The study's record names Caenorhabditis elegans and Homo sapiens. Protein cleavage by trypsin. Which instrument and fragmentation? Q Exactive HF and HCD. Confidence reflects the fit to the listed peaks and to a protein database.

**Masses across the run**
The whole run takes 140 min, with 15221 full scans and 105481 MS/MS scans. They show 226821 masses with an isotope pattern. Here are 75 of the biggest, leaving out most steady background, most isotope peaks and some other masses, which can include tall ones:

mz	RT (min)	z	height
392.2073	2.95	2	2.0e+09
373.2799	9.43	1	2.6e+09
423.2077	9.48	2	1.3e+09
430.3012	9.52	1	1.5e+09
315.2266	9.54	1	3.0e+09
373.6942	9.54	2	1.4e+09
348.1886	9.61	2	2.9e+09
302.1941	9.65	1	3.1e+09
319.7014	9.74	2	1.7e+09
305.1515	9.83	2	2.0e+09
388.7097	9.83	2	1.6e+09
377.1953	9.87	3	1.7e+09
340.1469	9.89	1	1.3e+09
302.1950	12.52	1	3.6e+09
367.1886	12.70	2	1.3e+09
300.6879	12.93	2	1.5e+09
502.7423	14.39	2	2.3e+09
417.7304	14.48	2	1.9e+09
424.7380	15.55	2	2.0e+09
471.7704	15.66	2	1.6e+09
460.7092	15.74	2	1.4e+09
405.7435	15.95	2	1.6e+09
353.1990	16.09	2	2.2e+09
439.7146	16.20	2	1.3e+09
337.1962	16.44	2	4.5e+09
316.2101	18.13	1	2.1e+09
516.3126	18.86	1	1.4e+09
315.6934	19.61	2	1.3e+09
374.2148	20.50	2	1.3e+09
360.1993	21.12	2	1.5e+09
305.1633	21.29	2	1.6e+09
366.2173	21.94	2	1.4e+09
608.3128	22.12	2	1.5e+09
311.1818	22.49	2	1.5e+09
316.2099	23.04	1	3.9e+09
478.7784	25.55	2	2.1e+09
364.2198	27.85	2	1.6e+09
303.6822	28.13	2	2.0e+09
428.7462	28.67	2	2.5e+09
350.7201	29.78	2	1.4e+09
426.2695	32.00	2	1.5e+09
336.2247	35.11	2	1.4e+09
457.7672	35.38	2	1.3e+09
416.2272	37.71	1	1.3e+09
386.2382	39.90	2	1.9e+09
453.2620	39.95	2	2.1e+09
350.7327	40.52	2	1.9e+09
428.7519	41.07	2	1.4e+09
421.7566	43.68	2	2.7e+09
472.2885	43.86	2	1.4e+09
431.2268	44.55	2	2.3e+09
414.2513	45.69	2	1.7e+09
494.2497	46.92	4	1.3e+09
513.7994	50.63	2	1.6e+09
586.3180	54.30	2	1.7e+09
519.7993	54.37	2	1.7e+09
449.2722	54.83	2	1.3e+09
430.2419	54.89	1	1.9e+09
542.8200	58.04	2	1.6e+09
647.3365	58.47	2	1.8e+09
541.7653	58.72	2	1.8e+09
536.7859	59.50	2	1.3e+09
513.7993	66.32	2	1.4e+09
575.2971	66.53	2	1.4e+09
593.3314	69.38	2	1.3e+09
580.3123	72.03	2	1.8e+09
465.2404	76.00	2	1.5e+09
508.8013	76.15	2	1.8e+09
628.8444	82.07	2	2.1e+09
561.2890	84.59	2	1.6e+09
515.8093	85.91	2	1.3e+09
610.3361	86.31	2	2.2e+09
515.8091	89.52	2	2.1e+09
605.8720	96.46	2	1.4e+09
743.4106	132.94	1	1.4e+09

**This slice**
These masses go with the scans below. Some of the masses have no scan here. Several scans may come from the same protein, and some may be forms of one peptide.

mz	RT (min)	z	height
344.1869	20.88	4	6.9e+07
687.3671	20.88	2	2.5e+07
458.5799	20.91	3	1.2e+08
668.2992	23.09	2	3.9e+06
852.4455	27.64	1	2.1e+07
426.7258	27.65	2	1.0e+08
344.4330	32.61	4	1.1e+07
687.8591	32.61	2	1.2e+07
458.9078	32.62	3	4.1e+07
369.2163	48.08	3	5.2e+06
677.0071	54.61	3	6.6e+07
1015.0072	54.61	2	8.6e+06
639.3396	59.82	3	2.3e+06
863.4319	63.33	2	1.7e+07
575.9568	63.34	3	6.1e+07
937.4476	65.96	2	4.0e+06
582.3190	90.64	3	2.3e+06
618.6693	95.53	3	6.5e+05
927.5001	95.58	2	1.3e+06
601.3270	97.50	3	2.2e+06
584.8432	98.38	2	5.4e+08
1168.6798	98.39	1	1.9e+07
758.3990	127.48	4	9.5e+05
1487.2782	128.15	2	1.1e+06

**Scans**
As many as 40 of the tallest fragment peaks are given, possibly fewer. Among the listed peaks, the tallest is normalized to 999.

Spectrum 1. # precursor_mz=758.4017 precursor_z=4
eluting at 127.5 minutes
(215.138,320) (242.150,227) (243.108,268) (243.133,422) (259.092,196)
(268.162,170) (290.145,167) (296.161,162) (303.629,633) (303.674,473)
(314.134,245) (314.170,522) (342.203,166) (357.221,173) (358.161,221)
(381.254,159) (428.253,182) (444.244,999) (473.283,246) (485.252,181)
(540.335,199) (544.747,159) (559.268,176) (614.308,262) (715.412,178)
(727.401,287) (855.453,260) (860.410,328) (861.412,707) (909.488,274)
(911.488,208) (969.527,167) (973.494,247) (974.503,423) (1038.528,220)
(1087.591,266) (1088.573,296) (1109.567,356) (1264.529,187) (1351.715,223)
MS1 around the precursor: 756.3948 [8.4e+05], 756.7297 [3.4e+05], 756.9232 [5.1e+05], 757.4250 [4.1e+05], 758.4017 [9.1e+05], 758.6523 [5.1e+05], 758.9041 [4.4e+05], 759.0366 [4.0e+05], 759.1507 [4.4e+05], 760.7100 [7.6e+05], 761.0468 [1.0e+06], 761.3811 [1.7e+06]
Matched peaks:
m/z 473.283: y4
m/z 715.412: y6 +EL
m/z 909.488: y7 +H(+57.02)
m/z 1038.528: y8 +E
m/z 1109.567: y9 +A
m/z 1088.573: y19²⁺
m/z 614.308: b5
m/z 727.401: b6 +L
m/z 855.453: b7 +Q
m/z 485.252: b9²⁺ +GG
m/z 243.108: internal QGG
m/z 342.203: internal EVI
m/z 358.161: internal LED
Candidate peptides:
  KLEDQLQGGQLEEVILQAEH(+57.02)ELNLAR - 40%
From: NADH dehydrogenase [ubiquinone] 1 alpha subcomplex subunit 5 (NDUFA5, Q16718, Homo sapiens), if the peptide is right

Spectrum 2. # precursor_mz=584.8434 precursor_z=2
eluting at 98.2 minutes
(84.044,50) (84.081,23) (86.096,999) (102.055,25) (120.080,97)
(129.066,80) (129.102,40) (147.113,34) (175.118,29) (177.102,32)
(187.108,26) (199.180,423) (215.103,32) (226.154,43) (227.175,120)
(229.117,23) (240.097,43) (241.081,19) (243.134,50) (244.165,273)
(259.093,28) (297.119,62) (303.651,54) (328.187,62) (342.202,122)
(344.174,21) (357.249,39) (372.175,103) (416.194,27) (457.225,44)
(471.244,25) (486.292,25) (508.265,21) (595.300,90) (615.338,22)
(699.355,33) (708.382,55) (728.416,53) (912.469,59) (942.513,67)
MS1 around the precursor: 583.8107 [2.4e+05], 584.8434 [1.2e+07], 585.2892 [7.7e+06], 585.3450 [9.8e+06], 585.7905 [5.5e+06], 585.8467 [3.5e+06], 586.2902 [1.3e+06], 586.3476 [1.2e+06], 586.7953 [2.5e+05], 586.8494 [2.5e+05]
Matched peaks:
m/z 147.113: y1 +K
m/z 244.165: y2 +P
m/z 357.249: y3 +I
m/z 486.292: y4 +E
m/z 615.338: y5 +E
m/z 728.416: y6 +L
m/z 942.513: y8 +DV
m/z 227.175: b2 +IL
m/z 342.202: b3 +D
m/z 129.102: y1-H2O
m/z 226.154: y2-H2O
m/z 199.180: a2
m/z 187.108: internal DV-CO
m/z 215.103: internal DV
m/z 229.117: internal LD
m/z 241.081: internal EE-H2O
m/z 243.134: internal LE
m/z 259.093: internal EE
m/z 328.187: internal LDV
m/z 372.175: internal LEE
m/z 457.225: internal DVLE
m/z 471.244: internal VLEE
m/z 84.044: E-H2O immonium
m/z 84.081: K-NH3 immonium
m/z 86.096: L/I immonium
m/z 102.055: E immonium
Candidate peptides:
  ILDVLEEIPK - 99%
From: NADH dehydrogenase [ubiquinone] 1 alpha subcomplex subunit 5 (NDUFA5, Q16718, Homo sapiens)
Looks chimeric with: EQGFLSFWR/2 at m/z 585.29, with y1 175.118, y3 508.265, y4 595.300, y5 708.382, y7 912.469

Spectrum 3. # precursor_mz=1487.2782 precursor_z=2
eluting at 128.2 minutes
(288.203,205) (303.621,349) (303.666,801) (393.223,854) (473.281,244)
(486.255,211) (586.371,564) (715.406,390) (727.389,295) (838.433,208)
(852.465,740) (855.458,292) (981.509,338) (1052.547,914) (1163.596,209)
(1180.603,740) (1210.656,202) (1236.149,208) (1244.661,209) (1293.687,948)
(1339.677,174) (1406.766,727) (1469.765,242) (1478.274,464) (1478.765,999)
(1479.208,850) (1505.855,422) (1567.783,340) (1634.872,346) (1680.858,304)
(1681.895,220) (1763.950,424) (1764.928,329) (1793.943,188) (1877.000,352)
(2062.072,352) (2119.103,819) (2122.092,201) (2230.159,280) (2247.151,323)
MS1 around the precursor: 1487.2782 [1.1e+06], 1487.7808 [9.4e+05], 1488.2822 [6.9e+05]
Matched peaks:
m/z 473.281: y4
m/z 586.371: y5 +L
m/z 715.406: y6 +E
m/z 852.465: y7 +H
m/z 981.509: y8 +E
m/z 1052.547: y9 +A
m/z 1180.603: y10 +Q
m/z 1293.687: y11 +L
m/z 1406.766: y12 +I
m/z 1505.855: y13 +V
m/z 1634.872: y14 +E
m/z 1763.950: y15 +E
m/z 1877.000: y16 +L
m/z 2062.072: y18 +GQ
m/z 2119.103: y19 +G
m/z 2247.151: y20 +Q
m/z 1244.661: y22²⁺ +QL
m/z 486.255: b4
m/z 727.389: b6 +QL
m/z 855.458: b7 +Q
m/z 1210.656: b11
m/z 1339.677: b12 +E
m/z 1567.783: b14 +EV
m/z 1680.858: b15 +I
m/z 1793.943: b16 +L
m/z 2122.092: b19 +QAE
m/z 1163.596: y10-NH3
m/z 2230.159: y20-NH3
m/z 1236.149: y22-NH3²⁺
m/z 838.433: b7-NH3
m/z 1478.274: parent-H2O²⁺
m/z 1478.765: parent-NH3²⁺
Candidate peptides:
  KLEDQLQGGQLEEVILQAEHELNLAR - 99%
From: NADH dehydrogenase [ubiquinone] 1 alpha subcomplex subunit 5 (NDUFA5, Q16718, Homo sapiens)

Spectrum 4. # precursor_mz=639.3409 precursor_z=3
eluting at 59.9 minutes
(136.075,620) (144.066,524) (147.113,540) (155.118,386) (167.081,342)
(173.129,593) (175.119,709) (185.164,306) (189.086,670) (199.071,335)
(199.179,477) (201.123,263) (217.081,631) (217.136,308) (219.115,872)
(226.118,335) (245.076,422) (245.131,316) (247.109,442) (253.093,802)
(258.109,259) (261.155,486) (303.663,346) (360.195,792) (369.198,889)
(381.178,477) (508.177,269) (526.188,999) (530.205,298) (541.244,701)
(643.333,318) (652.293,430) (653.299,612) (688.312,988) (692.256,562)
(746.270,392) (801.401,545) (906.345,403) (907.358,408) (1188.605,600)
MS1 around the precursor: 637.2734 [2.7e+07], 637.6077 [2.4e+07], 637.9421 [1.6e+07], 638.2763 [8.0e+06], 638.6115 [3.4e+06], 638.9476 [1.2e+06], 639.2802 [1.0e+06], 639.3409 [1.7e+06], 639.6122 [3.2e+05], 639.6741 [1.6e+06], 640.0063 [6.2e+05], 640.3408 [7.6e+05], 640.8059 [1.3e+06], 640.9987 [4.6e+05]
Matched peaks: no ion series assigned
Candidate peptides: unassigned

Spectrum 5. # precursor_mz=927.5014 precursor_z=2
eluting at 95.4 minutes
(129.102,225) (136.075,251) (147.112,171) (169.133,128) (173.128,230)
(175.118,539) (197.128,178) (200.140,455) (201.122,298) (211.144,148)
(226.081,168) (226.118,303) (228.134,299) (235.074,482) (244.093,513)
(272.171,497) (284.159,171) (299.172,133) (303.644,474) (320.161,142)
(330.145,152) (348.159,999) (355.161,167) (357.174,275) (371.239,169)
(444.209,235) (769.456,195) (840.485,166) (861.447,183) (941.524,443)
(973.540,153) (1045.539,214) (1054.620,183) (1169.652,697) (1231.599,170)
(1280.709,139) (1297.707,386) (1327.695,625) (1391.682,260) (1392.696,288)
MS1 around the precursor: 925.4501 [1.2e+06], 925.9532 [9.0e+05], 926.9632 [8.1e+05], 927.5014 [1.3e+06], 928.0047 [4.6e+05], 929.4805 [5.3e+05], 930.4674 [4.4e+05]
Matched peaks:
m/z 175.118: y1 +R
m/z 272.171: y2 +P
m/z 371.239: y3 +V
m/z 769.456: y7
m/z 840.485: y8 +A
m/z 1054.620: y10 +LT
m/z 1169.652: y11 +N(+0.98)
m/z 1297.707: y12 +Q
m/z 201.122: b2 +TV
m/z 444.209: b4 +NE
m/z 173.128: a2
m/z 357.174: internal NEL
Candidate peptides:
  TVNELQN(+0.98)LTAAEVVVPR - 98%
From: Insulin-like growth factor 2 mRNA-binding protein 1 (IGF2BP1, Q9NZI8, Homo sapiens)

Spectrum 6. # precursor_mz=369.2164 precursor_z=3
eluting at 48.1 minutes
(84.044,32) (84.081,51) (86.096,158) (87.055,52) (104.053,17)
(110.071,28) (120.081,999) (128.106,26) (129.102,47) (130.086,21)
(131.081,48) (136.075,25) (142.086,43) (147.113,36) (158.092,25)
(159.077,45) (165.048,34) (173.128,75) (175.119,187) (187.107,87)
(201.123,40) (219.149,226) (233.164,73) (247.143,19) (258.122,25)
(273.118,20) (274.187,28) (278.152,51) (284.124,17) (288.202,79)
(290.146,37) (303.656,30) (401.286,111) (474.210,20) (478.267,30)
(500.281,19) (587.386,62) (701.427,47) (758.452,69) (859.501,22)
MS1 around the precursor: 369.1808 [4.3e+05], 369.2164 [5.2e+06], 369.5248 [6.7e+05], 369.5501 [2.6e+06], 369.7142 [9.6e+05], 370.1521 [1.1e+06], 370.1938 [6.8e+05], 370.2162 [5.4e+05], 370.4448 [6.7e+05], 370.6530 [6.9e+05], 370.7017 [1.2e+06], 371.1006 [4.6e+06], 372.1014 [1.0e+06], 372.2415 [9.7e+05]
Matched peaks:
m/z 147.113: y1 +K
m/z 131.081: y2²⁺ +N
m/z 701.427: y6
m/z 758.452: b7
m/z 129.102: y1-H2O
m/z 130.086: y1-NH3
m/z 173.128: internal SI-CO
m/z 201.123: internal SI
m/z 84.081: K-NH3 immonium
m/z 86.096: L/I immonium
m/z 87.055: N immonium
m/z 120.081: F immonium
Candidate peptides:
  GFSIKPKSNK - 60%
From: GYF domain-containing protein (CELE_K11H3.8, C0P273, Caenorhabditis elegans), if the peptide is right

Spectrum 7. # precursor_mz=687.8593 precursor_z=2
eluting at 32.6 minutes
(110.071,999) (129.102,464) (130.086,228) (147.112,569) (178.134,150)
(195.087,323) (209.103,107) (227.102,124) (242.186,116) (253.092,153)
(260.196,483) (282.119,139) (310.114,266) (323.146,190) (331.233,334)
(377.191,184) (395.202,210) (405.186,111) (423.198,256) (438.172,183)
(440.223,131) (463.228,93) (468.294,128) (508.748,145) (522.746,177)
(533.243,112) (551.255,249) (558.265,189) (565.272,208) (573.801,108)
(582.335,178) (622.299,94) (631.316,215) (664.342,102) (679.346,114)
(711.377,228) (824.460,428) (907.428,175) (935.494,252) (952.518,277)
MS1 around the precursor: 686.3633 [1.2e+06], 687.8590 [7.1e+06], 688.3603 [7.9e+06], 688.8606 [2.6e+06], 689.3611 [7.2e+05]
Matched peaks:
m/z 147.112: y1 +K
m/z 260.196: y2 +L
m/z 331.233: y3 +A
m/z 468.294: y4 +H
m/z 582.335: y5 +N
m/z 711.377: y6 +E
m/z 824.460: y7 +L
m/z 952.518: y8 +Q
m/z 573.801: y10²⁺ +GH
m/z 631.316: y11²⁺ +N(+0.98)
m/z 423.198: b4
m/z 551.255: b5 +Q
m/z 664.342: b6 +L
m/z 907.428: b8 +EN
m/z 522.746: b9²⁺ +H
m/z 558.265: b10²⁺ +A
m/z 129.102: y1-H2O
m/z 130.086: y1-NH3
m/z 242.186: y2-H2O
m/z 935.494: y8-NH3
m/z 405.186: b4-H2O
m/z 533.243: b5-H2O
m/z 395.202: a4
m/z 679.346: parent-NH3²⁺
m/z 195.087: internal GH
m/z 209.103: internal HA
m/z 310.114: internal N(+0.98)GH
m/z 323.146: internal GHQ
m/z 438.172: internal N(+0.98)GHQ
m/z 110.071: H immonium
Candidate peptides:
  LN(+0.98)GHQLENHALK - 99%
From: Insulin-like growth factor 2 mRNA-binding protein 1 (IGF2BP1, Q9NZI8, Homo sapiens)

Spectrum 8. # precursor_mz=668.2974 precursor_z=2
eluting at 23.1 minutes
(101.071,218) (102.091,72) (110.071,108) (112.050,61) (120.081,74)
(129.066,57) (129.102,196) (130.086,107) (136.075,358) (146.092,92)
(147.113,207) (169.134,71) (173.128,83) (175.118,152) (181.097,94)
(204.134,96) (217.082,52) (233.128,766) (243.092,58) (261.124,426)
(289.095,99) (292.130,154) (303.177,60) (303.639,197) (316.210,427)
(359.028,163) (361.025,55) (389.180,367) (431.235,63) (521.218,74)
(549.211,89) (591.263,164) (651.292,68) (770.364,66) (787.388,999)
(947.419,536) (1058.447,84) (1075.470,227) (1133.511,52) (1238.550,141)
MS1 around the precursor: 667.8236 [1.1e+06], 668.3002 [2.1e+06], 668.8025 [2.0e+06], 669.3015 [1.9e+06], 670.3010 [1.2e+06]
Matched peaks:
m/z 175.118: y1 +R
m/z 303.177: y2 +Q
m/z 431.235: y3 +Q
m/z 591.263: y4 +C(+57.02)
m/z 787.388: y6 +PV
m/z 947.419: y7 +C(+57.02)
m/z 1075.470: y8 +Q
m/z 1238.550: y9 +Y
m/z 261.124: b2 +PY
m/z 389.180: b3 +Q
m/z 549.211: b4 +C(+57.02)
m/z 770.364: y6-NH3
m/z 1058.447: y8-NH3
m/z 233.128: a2
m/z 521.218: a4
m/z 289.095: internal QC(+57.02)
m/z 292.130: internal YQ
m/z 101.071: Q immonium
m/z 136.075: Y immonium
Candidate peptides:
  PYQC(+57.02)PVC(+57.02)QQR - 99%
From: Isoform 2 of Myc-associated zinc finger protein (MAZ, P56270-2, Homo sapiens) (or a close relative)

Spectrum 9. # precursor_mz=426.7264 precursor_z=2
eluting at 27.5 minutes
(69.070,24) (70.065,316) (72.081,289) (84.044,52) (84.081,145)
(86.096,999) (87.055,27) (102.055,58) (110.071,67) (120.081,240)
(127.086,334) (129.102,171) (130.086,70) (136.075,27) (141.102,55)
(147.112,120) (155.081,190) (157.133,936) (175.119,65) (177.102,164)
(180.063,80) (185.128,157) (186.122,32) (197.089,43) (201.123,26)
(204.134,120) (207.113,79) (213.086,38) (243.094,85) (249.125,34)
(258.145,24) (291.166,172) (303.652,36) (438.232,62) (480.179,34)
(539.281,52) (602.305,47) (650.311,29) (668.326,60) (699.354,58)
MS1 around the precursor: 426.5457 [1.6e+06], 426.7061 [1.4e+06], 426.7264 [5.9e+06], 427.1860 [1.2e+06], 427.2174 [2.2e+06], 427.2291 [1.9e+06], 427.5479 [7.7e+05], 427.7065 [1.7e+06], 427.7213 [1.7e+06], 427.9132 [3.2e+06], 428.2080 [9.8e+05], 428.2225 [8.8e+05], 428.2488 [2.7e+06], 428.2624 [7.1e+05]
Matched peaks:
m/z 147.112: y1 +K
m/z 204.134: y2 +G
m/z 291.166: y3 +S
m/z 438.232: y4 +F
m/z 539.281: y5 +T
m/z 668.326: y6 +E
m/z 185.128: b2 +AI
m/z 129.102: y1-H2O
m/z 130.086: y1-NH3
m/z 186.122: y2-H2O
m/z 650.311: y6-H2O
m/z 157.133: a2
m/z 249.125: internal TF
m/z 84.044: E-H2O immonium
m/z 84.081: K-NH3 immonium
m/z 86.096: L/I immonium
m/z 102.055: E immonium
m/z 120.081: F immonium
Candidate peptides:
  AIETFSGK - 99%
From: Insulin-like growth factor 2 mRNA-binding protein 1 (IGF2BP1, Q9NZI8, Homo sapiens)

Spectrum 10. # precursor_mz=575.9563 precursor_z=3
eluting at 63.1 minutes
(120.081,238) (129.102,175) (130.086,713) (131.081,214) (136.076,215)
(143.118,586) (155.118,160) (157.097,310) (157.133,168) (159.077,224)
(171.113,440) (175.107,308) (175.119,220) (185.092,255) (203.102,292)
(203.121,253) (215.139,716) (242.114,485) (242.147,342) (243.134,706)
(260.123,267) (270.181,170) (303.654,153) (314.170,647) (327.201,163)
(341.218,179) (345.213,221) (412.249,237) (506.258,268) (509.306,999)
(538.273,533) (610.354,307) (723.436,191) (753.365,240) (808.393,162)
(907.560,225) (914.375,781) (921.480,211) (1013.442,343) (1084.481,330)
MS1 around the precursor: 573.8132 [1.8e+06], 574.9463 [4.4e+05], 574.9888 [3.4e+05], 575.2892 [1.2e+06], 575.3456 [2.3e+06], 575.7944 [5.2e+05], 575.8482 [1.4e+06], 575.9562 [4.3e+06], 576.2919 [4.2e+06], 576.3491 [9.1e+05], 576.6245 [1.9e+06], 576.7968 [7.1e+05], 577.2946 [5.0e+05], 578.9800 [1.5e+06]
Matched peaks:
m/z 175.119: y1 +R
m/z 538.273: y4 +PHE
m/z 914.375: y7 +C(+57.02)N(+0.98)T
m/z 1013.442: y8 +V
m/z 1084.481: y9 +A
m/z 203.102: b2 +TT
m/z 260.123: b3 +G
m/z 185.092: b2-H2O
m/z 242.114: b3-H2O
m/z 175.107: a2
m/z 242.147: internal GLA
m/z 270.181: internal GLV
m/z 327.201: internal GLVG
m/z 341.218: internal VGLA
Candidate peptides:
  TTGLVGLAVC(+57.02)N(+0.98)TPHER - 85%
From: NADH dehydrogenase [ubiquinone] 1 alpha subcomplex subunit 5 (NDUFA5, Q16718, Homo sapiens)

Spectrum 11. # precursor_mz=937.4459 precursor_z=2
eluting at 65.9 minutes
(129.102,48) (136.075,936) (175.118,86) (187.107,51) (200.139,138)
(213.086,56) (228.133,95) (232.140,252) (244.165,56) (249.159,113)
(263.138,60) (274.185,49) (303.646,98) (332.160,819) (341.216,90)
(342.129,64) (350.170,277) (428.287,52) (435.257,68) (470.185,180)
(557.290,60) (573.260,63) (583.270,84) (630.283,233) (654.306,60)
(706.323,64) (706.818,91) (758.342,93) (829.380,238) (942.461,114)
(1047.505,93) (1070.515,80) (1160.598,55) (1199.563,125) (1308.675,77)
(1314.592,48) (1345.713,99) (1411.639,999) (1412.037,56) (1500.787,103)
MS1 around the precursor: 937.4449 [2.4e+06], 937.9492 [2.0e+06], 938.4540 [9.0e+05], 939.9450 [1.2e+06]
Matched peaks:
m/z 175.118: y1 +R
m/z 232.140: y2 +G
m/z 573.260: y5 +PEN(+0.98)
m/z 630.283: y6 +G
m/z 758.342: y7 +Q
m/z 829.380: y8 +A
m/z 942.461: y9 +I
m/z 1070.515: y10 +Q
m/z 1199.563: y11 +E
m/z 1314.592: y12 +D
m/z 1411.639: y13 +P
m/z 706.323: y13²⁺
m/z 187.107: b2 +VS
m/z 350.170: b3 +Y
m/z 332.160: b3-H2O
m/z 213.086: internal PD
m/z 342.129: internal PDE
m/z 470.185: internal PDEQ
m/z 583.270: internal PDEQI
m/z 654.306: internal PDEQIA
m/z 136.075: Y immonium
Candidate peptides:
  VSYIPDEQIAQGPEN(+0.98)GR - 98%
From: Insulin-like growth factor 2 mRNA-binding protein 1 (IGF2BP1, Q9NZI8, Homo sapiens)

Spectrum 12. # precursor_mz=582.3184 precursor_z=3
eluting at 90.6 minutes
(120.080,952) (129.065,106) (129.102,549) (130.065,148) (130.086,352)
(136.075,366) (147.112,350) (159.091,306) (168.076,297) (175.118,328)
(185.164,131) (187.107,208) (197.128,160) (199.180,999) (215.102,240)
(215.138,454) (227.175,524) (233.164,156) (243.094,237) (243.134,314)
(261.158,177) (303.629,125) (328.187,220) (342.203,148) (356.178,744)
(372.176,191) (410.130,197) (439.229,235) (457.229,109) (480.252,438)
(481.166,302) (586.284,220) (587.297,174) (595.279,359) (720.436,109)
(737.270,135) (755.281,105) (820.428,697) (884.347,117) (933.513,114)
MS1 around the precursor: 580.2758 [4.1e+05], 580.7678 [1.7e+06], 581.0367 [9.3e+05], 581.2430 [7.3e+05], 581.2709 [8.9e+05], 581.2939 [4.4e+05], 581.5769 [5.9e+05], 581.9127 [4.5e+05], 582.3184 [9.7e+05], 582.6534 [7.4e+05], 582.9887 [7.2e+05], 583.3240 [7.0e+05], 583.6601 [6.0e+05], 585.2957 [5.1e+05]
Relative to scan 2, this peptide measures about 576.26 Da heavier. Shared peaks include scan 2's b2 and b3. Shifted by that mass: scan 2's y2 to 820.428 (y7 here), y3 to 933.513 (y8 here).
Matched peaks:
m/z 175.118: y1 +R
m/z 480.252: y4 +AAY
m/z 595.279: y5 +N(+0.98)
m/z 820.428: y7 +PK
m/z 933.513: y8 +I
m/z 227.175: b2 +IL
m/z 342.203: b3 +D
m/z 587.297: y10-H2O²⁺
m/z 199.180: a2
m/z 328.187: internal LDV
m/z 372.176: internal LEE
m/z 457.229: internal DVLE
m/z 136.075: Y immonium
Candidate peptides:
  ILDVLEEIPKN(+0.98)AAYR - 99%
From: NADH dehydrogenase [ubiquinone] 1 alpha subcomplex subunit 5 (NDUFA5, Q16718, Homo sapiens)

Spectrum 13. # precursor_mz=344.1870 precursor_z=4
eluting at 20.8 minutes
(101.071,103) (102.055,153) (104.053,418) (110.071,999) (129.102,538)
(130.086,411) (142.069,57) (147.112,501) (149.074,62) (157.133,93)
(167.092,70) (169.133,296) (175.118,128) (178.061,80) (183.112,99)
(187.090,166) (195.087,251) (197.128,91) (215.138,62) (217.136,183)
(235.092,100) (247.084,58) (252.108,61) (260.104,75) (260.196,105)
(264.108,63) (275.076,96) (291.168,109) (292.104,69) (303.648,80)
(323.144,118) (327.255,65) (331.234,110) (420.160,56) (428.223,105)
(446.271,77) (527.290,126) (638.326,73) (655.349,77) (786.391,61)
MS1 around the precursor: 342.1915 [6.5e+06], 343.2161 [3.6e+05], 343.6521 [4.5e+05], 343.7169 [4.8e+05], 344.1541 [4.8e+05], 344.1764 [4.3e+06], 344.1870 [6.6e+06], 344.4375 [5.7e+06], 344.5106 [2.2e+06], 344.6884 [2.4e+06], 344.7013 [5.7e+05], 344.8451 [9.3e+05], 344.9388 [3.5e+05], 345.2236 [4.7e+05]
Relative to scan 7, the neutral mass is about 0.99 Da lighter. Shared peaks include that scan's y1, y2 and y3.
Matched peaks:
m/z 147.112: y1 +K
m/z 260.196: y2 +L
m/z 331.234: y3 +A
m/z 129.102: y1-H2O
m/z 130.086: y1-NH3
m/z 323.144: internal GHQ
m/z 101.071: Q immonium
m/z 102.055: E immonium
m/z 110.071: H immonium
Candidate peptides:
  LNGHQLENHALK - 90%
From: Insulin-like growth factor 2 mRNA-binding protein 1 (IGF2BP1, Q9NZI8, Homo sapiens)
Looks chimeric with: IMMQVHGSK/3 at m/z 344.18, with y3 291.168, y4 428.223, y5 527.290, y6 655.349, y7 786.391

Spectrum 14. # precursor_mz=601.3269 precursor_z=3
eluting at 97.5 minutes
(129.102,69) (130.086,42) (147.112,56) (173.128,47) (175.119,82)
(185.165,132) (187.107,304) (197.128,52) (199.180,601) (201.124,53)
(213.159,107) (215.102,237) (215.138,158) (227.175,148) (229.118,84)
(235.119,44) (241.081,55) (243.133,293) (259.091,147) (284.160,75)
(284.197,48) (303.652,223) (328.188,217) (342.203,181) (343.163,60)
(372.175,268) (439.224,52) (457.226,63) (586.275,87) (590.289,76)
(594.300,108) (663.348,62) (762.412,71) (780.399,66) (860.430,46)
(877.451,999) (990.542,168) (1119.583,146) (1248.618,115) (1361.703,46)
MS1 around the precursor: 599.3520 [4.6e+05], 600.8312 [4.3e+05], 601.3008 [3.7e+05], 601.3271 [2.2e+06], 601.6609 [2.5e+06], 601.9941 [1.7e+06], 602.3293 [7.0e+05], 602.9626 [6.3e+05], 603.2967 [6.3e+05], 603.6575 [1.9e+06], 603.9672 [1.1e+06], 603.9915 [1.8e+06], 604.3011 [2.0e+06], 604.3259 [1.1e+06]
Relative to scan 12, the neutral mass is about 57.03 Da heavier. The peaks in common include scan 12's b2, b3 and y1. Moved by the same mass: scan 12's y7 to 877.451, y8 to 990.542.
Matched peaks:
m/z 175.119: y1 +R
m/z 594.300: y5
m/z 780.399: y6 +K(+58.01)
m/z 877.451: y7 +P
m/z 439.224: y7²⁺
m/z 990.542: y8 +I
m/z 1119.583: y9 +E
m/z 1248.618: y10 +E
m/z 1361.703: y11 +L
m/z 227.175: b2 +IL
m/z 342.203: b3 +D
m/z 860.430: y7-NH3
m/z 199.180: a2
m/z 185.165: internal VL-CO
m/z 187.107: internal DV-CO
m/z 201.124: internal LD-CO
m/z 213.159: internal VL
m/z 215.102: internal DV
m/z 215.138: internal LE-CO
m/z 229.118: internal LD
m/z 241.081: internal EE-H2O
m/z 243.133: internal LE
m/z 259.091: internal EE
m/z 284.160: internal PK(+58.01)
m/z 328.188: internal LDV
m/z 372.175: internal LEE
m/z 457.226: internal DVLE
Candidate peptides:
  ILDVLEEIPK(+58.01)NAAYR - 75%
From: NADH dehydrogenase [ubiquinone] 1 alpha subcomplex subunit 5 (NDUFA5, Q16718, Homo sapiens), if the peptide is right

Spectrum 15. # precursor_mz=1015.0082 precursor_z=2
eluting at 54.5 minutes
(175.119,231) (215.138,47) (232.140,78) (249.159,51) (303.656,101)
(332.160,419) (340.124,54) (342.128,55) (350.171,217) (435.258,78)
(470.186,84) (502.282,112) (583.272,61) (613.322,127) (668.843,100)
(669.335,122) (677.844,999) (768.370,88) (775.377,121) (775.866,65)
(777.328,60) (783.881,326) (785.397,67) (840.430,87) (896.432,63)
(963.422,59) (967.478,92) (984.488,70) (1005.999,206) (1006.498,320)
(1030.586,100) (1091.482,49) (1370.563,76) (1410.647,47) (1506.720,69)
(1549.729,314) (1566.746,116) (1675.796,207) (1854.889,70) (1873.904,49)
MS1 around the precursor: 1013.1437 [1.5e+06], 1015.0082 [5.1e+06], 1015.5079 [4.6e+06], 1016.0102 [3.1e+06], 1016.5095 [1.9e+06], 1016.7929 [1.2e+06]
Against scan 11, the neutral mass is about 155.12 Da heavier. Shared peaks include scan 11's b3 and y1. Shifted by that mass, divided by the ion's charge: that scan's y6 to 785.397 (y7 here), y8 to 984.488 (y9 here), y13 to 1566.746 (y14 here), y13²⁺ to 783.881 (y14²⁺ here).
Matched peaks:
m/z 175.119: y1 +R
m/z 502.282: y4 +NGR
m/z 785.397: y7 +GPE
m/z 984.488: y9 +AQ
m/z 613.322: y11²⁺ +QI
m/z 677.844: y12²⁺ +E
m/z 1566.746: y14 +PD
m/z 783.881: y14²⁺
m/z 840.430: y15²⁺ +I
m/z 350.171: b3 +VSY
m/z 1854.889: b17
m/z 768.370: y7-NH3
m/z 896.432: y8-NH3
m/z 967.478: y9-NH3
m/z 668.843: y12-H2O²⁺
m/z 669.335: y12-NH3²⁺
m/z 1549.729: y14-NH3
m/z 775.377: y14-NH3²⁺
m/z 332.160: b3-H2O
m/z 1005.999: parent-H2O²⁺
m/z 1006.498: parent-NH3²⁺
m/z 342.128: internal PDE
m/z 470.186: internal PDEQ
m/z 583.272: internal PDEQI
Candidate peptides:
  VSYIPDEQIAQGPENGRR - 90%
From: Insulin-like growth factor 2 mRNA-binding protein 1 (IGF2BP1, Q9NZI8, Homo sapiens)

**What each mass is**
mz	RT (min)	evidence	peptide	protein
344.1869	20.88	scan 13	LNGHQLENHALK	IGF2BP1
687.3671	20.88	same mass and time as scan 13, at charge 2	LNGHQLENHALK	IGF2BP1
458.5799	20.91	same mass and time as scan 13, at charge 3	LNGHQLENHALK	IGF2BP1
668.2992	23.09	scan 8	PYQC(+57.02)PVC(+57.02)QQR	MAZ (or a close relative)
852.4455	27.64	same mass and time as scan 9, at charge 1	AIETFSGK	IGF2BP1
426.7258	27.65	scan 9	AIETFSGK	IGF2BP1
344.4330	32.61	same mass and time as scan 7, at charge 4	LN(+0.98)GHQLENHALK	IGF2BP1
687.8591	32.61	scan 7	LN(+0.98)GHQLENHALK	IGF2BP1
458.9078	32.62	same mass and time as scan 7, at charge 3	LN(+0.98)GHQLENHALK	IGF2BP1
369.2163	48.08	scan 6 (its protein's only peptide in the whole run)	GFSIKPKSNK (uncertain)	GYF domain-containing protein (C0P273), if the peptide is right (rests on one peptide)
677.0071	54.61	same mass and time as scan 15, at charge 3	VSYIPDEQIAQGPENGRR	IGF2BP1
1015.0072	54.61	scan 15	VSYIPDEQIAQGPENGRR	IGF2BP1
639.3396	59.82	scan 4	unassigned	-
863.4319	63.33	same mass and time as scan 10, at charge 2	TTGLVGLAVC(+57.02)N(+0.98)TPHER	NDUFA5
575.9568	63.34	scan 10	TTGLVGLAVC(+57.02)N(+0.98)TPHER	NDUFA5
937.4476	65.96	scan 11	VSYIPDEQIAQGPEN(+0.98)GR	IGF2BP1
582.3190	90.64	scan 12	ILDVLEEIPKN(+0.98)AAYR	NDUFA5
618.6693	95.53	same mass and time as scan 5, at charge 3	TVNELQN(+0.98)LTAAEVVVPR	IGF2BP1
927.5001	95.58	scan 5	TVNELQN(+0.98)LTAAEVVVPR	IGF2BP1
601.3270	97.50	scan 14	ILDVLEEIPK(+58.01)NAAYR (uncertain)	NDUFA5, if the peptide is right
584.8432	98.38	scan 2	ILDVLEEIPK	NDUFA5
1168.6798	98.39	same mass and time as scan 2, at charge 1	ILDVLEEIPK	NDUFA5
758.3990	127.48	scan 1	KLEDQLQGGQLEEVILQAEH(+57.02)ELNLAR (only a guess)	NDUFA5, if the peptide is right
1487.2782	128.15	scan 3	KLEDQLQGGQLEEVILQAEHELNLAR	NDUFA5

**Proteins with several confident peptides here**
- Scans 2, 3, 10 and 12: 4 peptides of NADH dehydrogenase [ubiquinone] 1 alpha subcomplex subunit 5 (NDUFA5, Q16718, Homo sapiens). These scans cover residues 8-23, 31-45 and 67-92 of its 116 residues. Scans 1 and 14 may belong here too.
- Scans 5, 7, 9, 11, 13 and 15: 5 peptides of Insulin-like growth factor 2 mRNA-binding protein 1 (IGF2BP1, Q9NZI8, Homo sapiens). These scans cover residues 53-60, 139-168 and 509-525 of its 577 residues.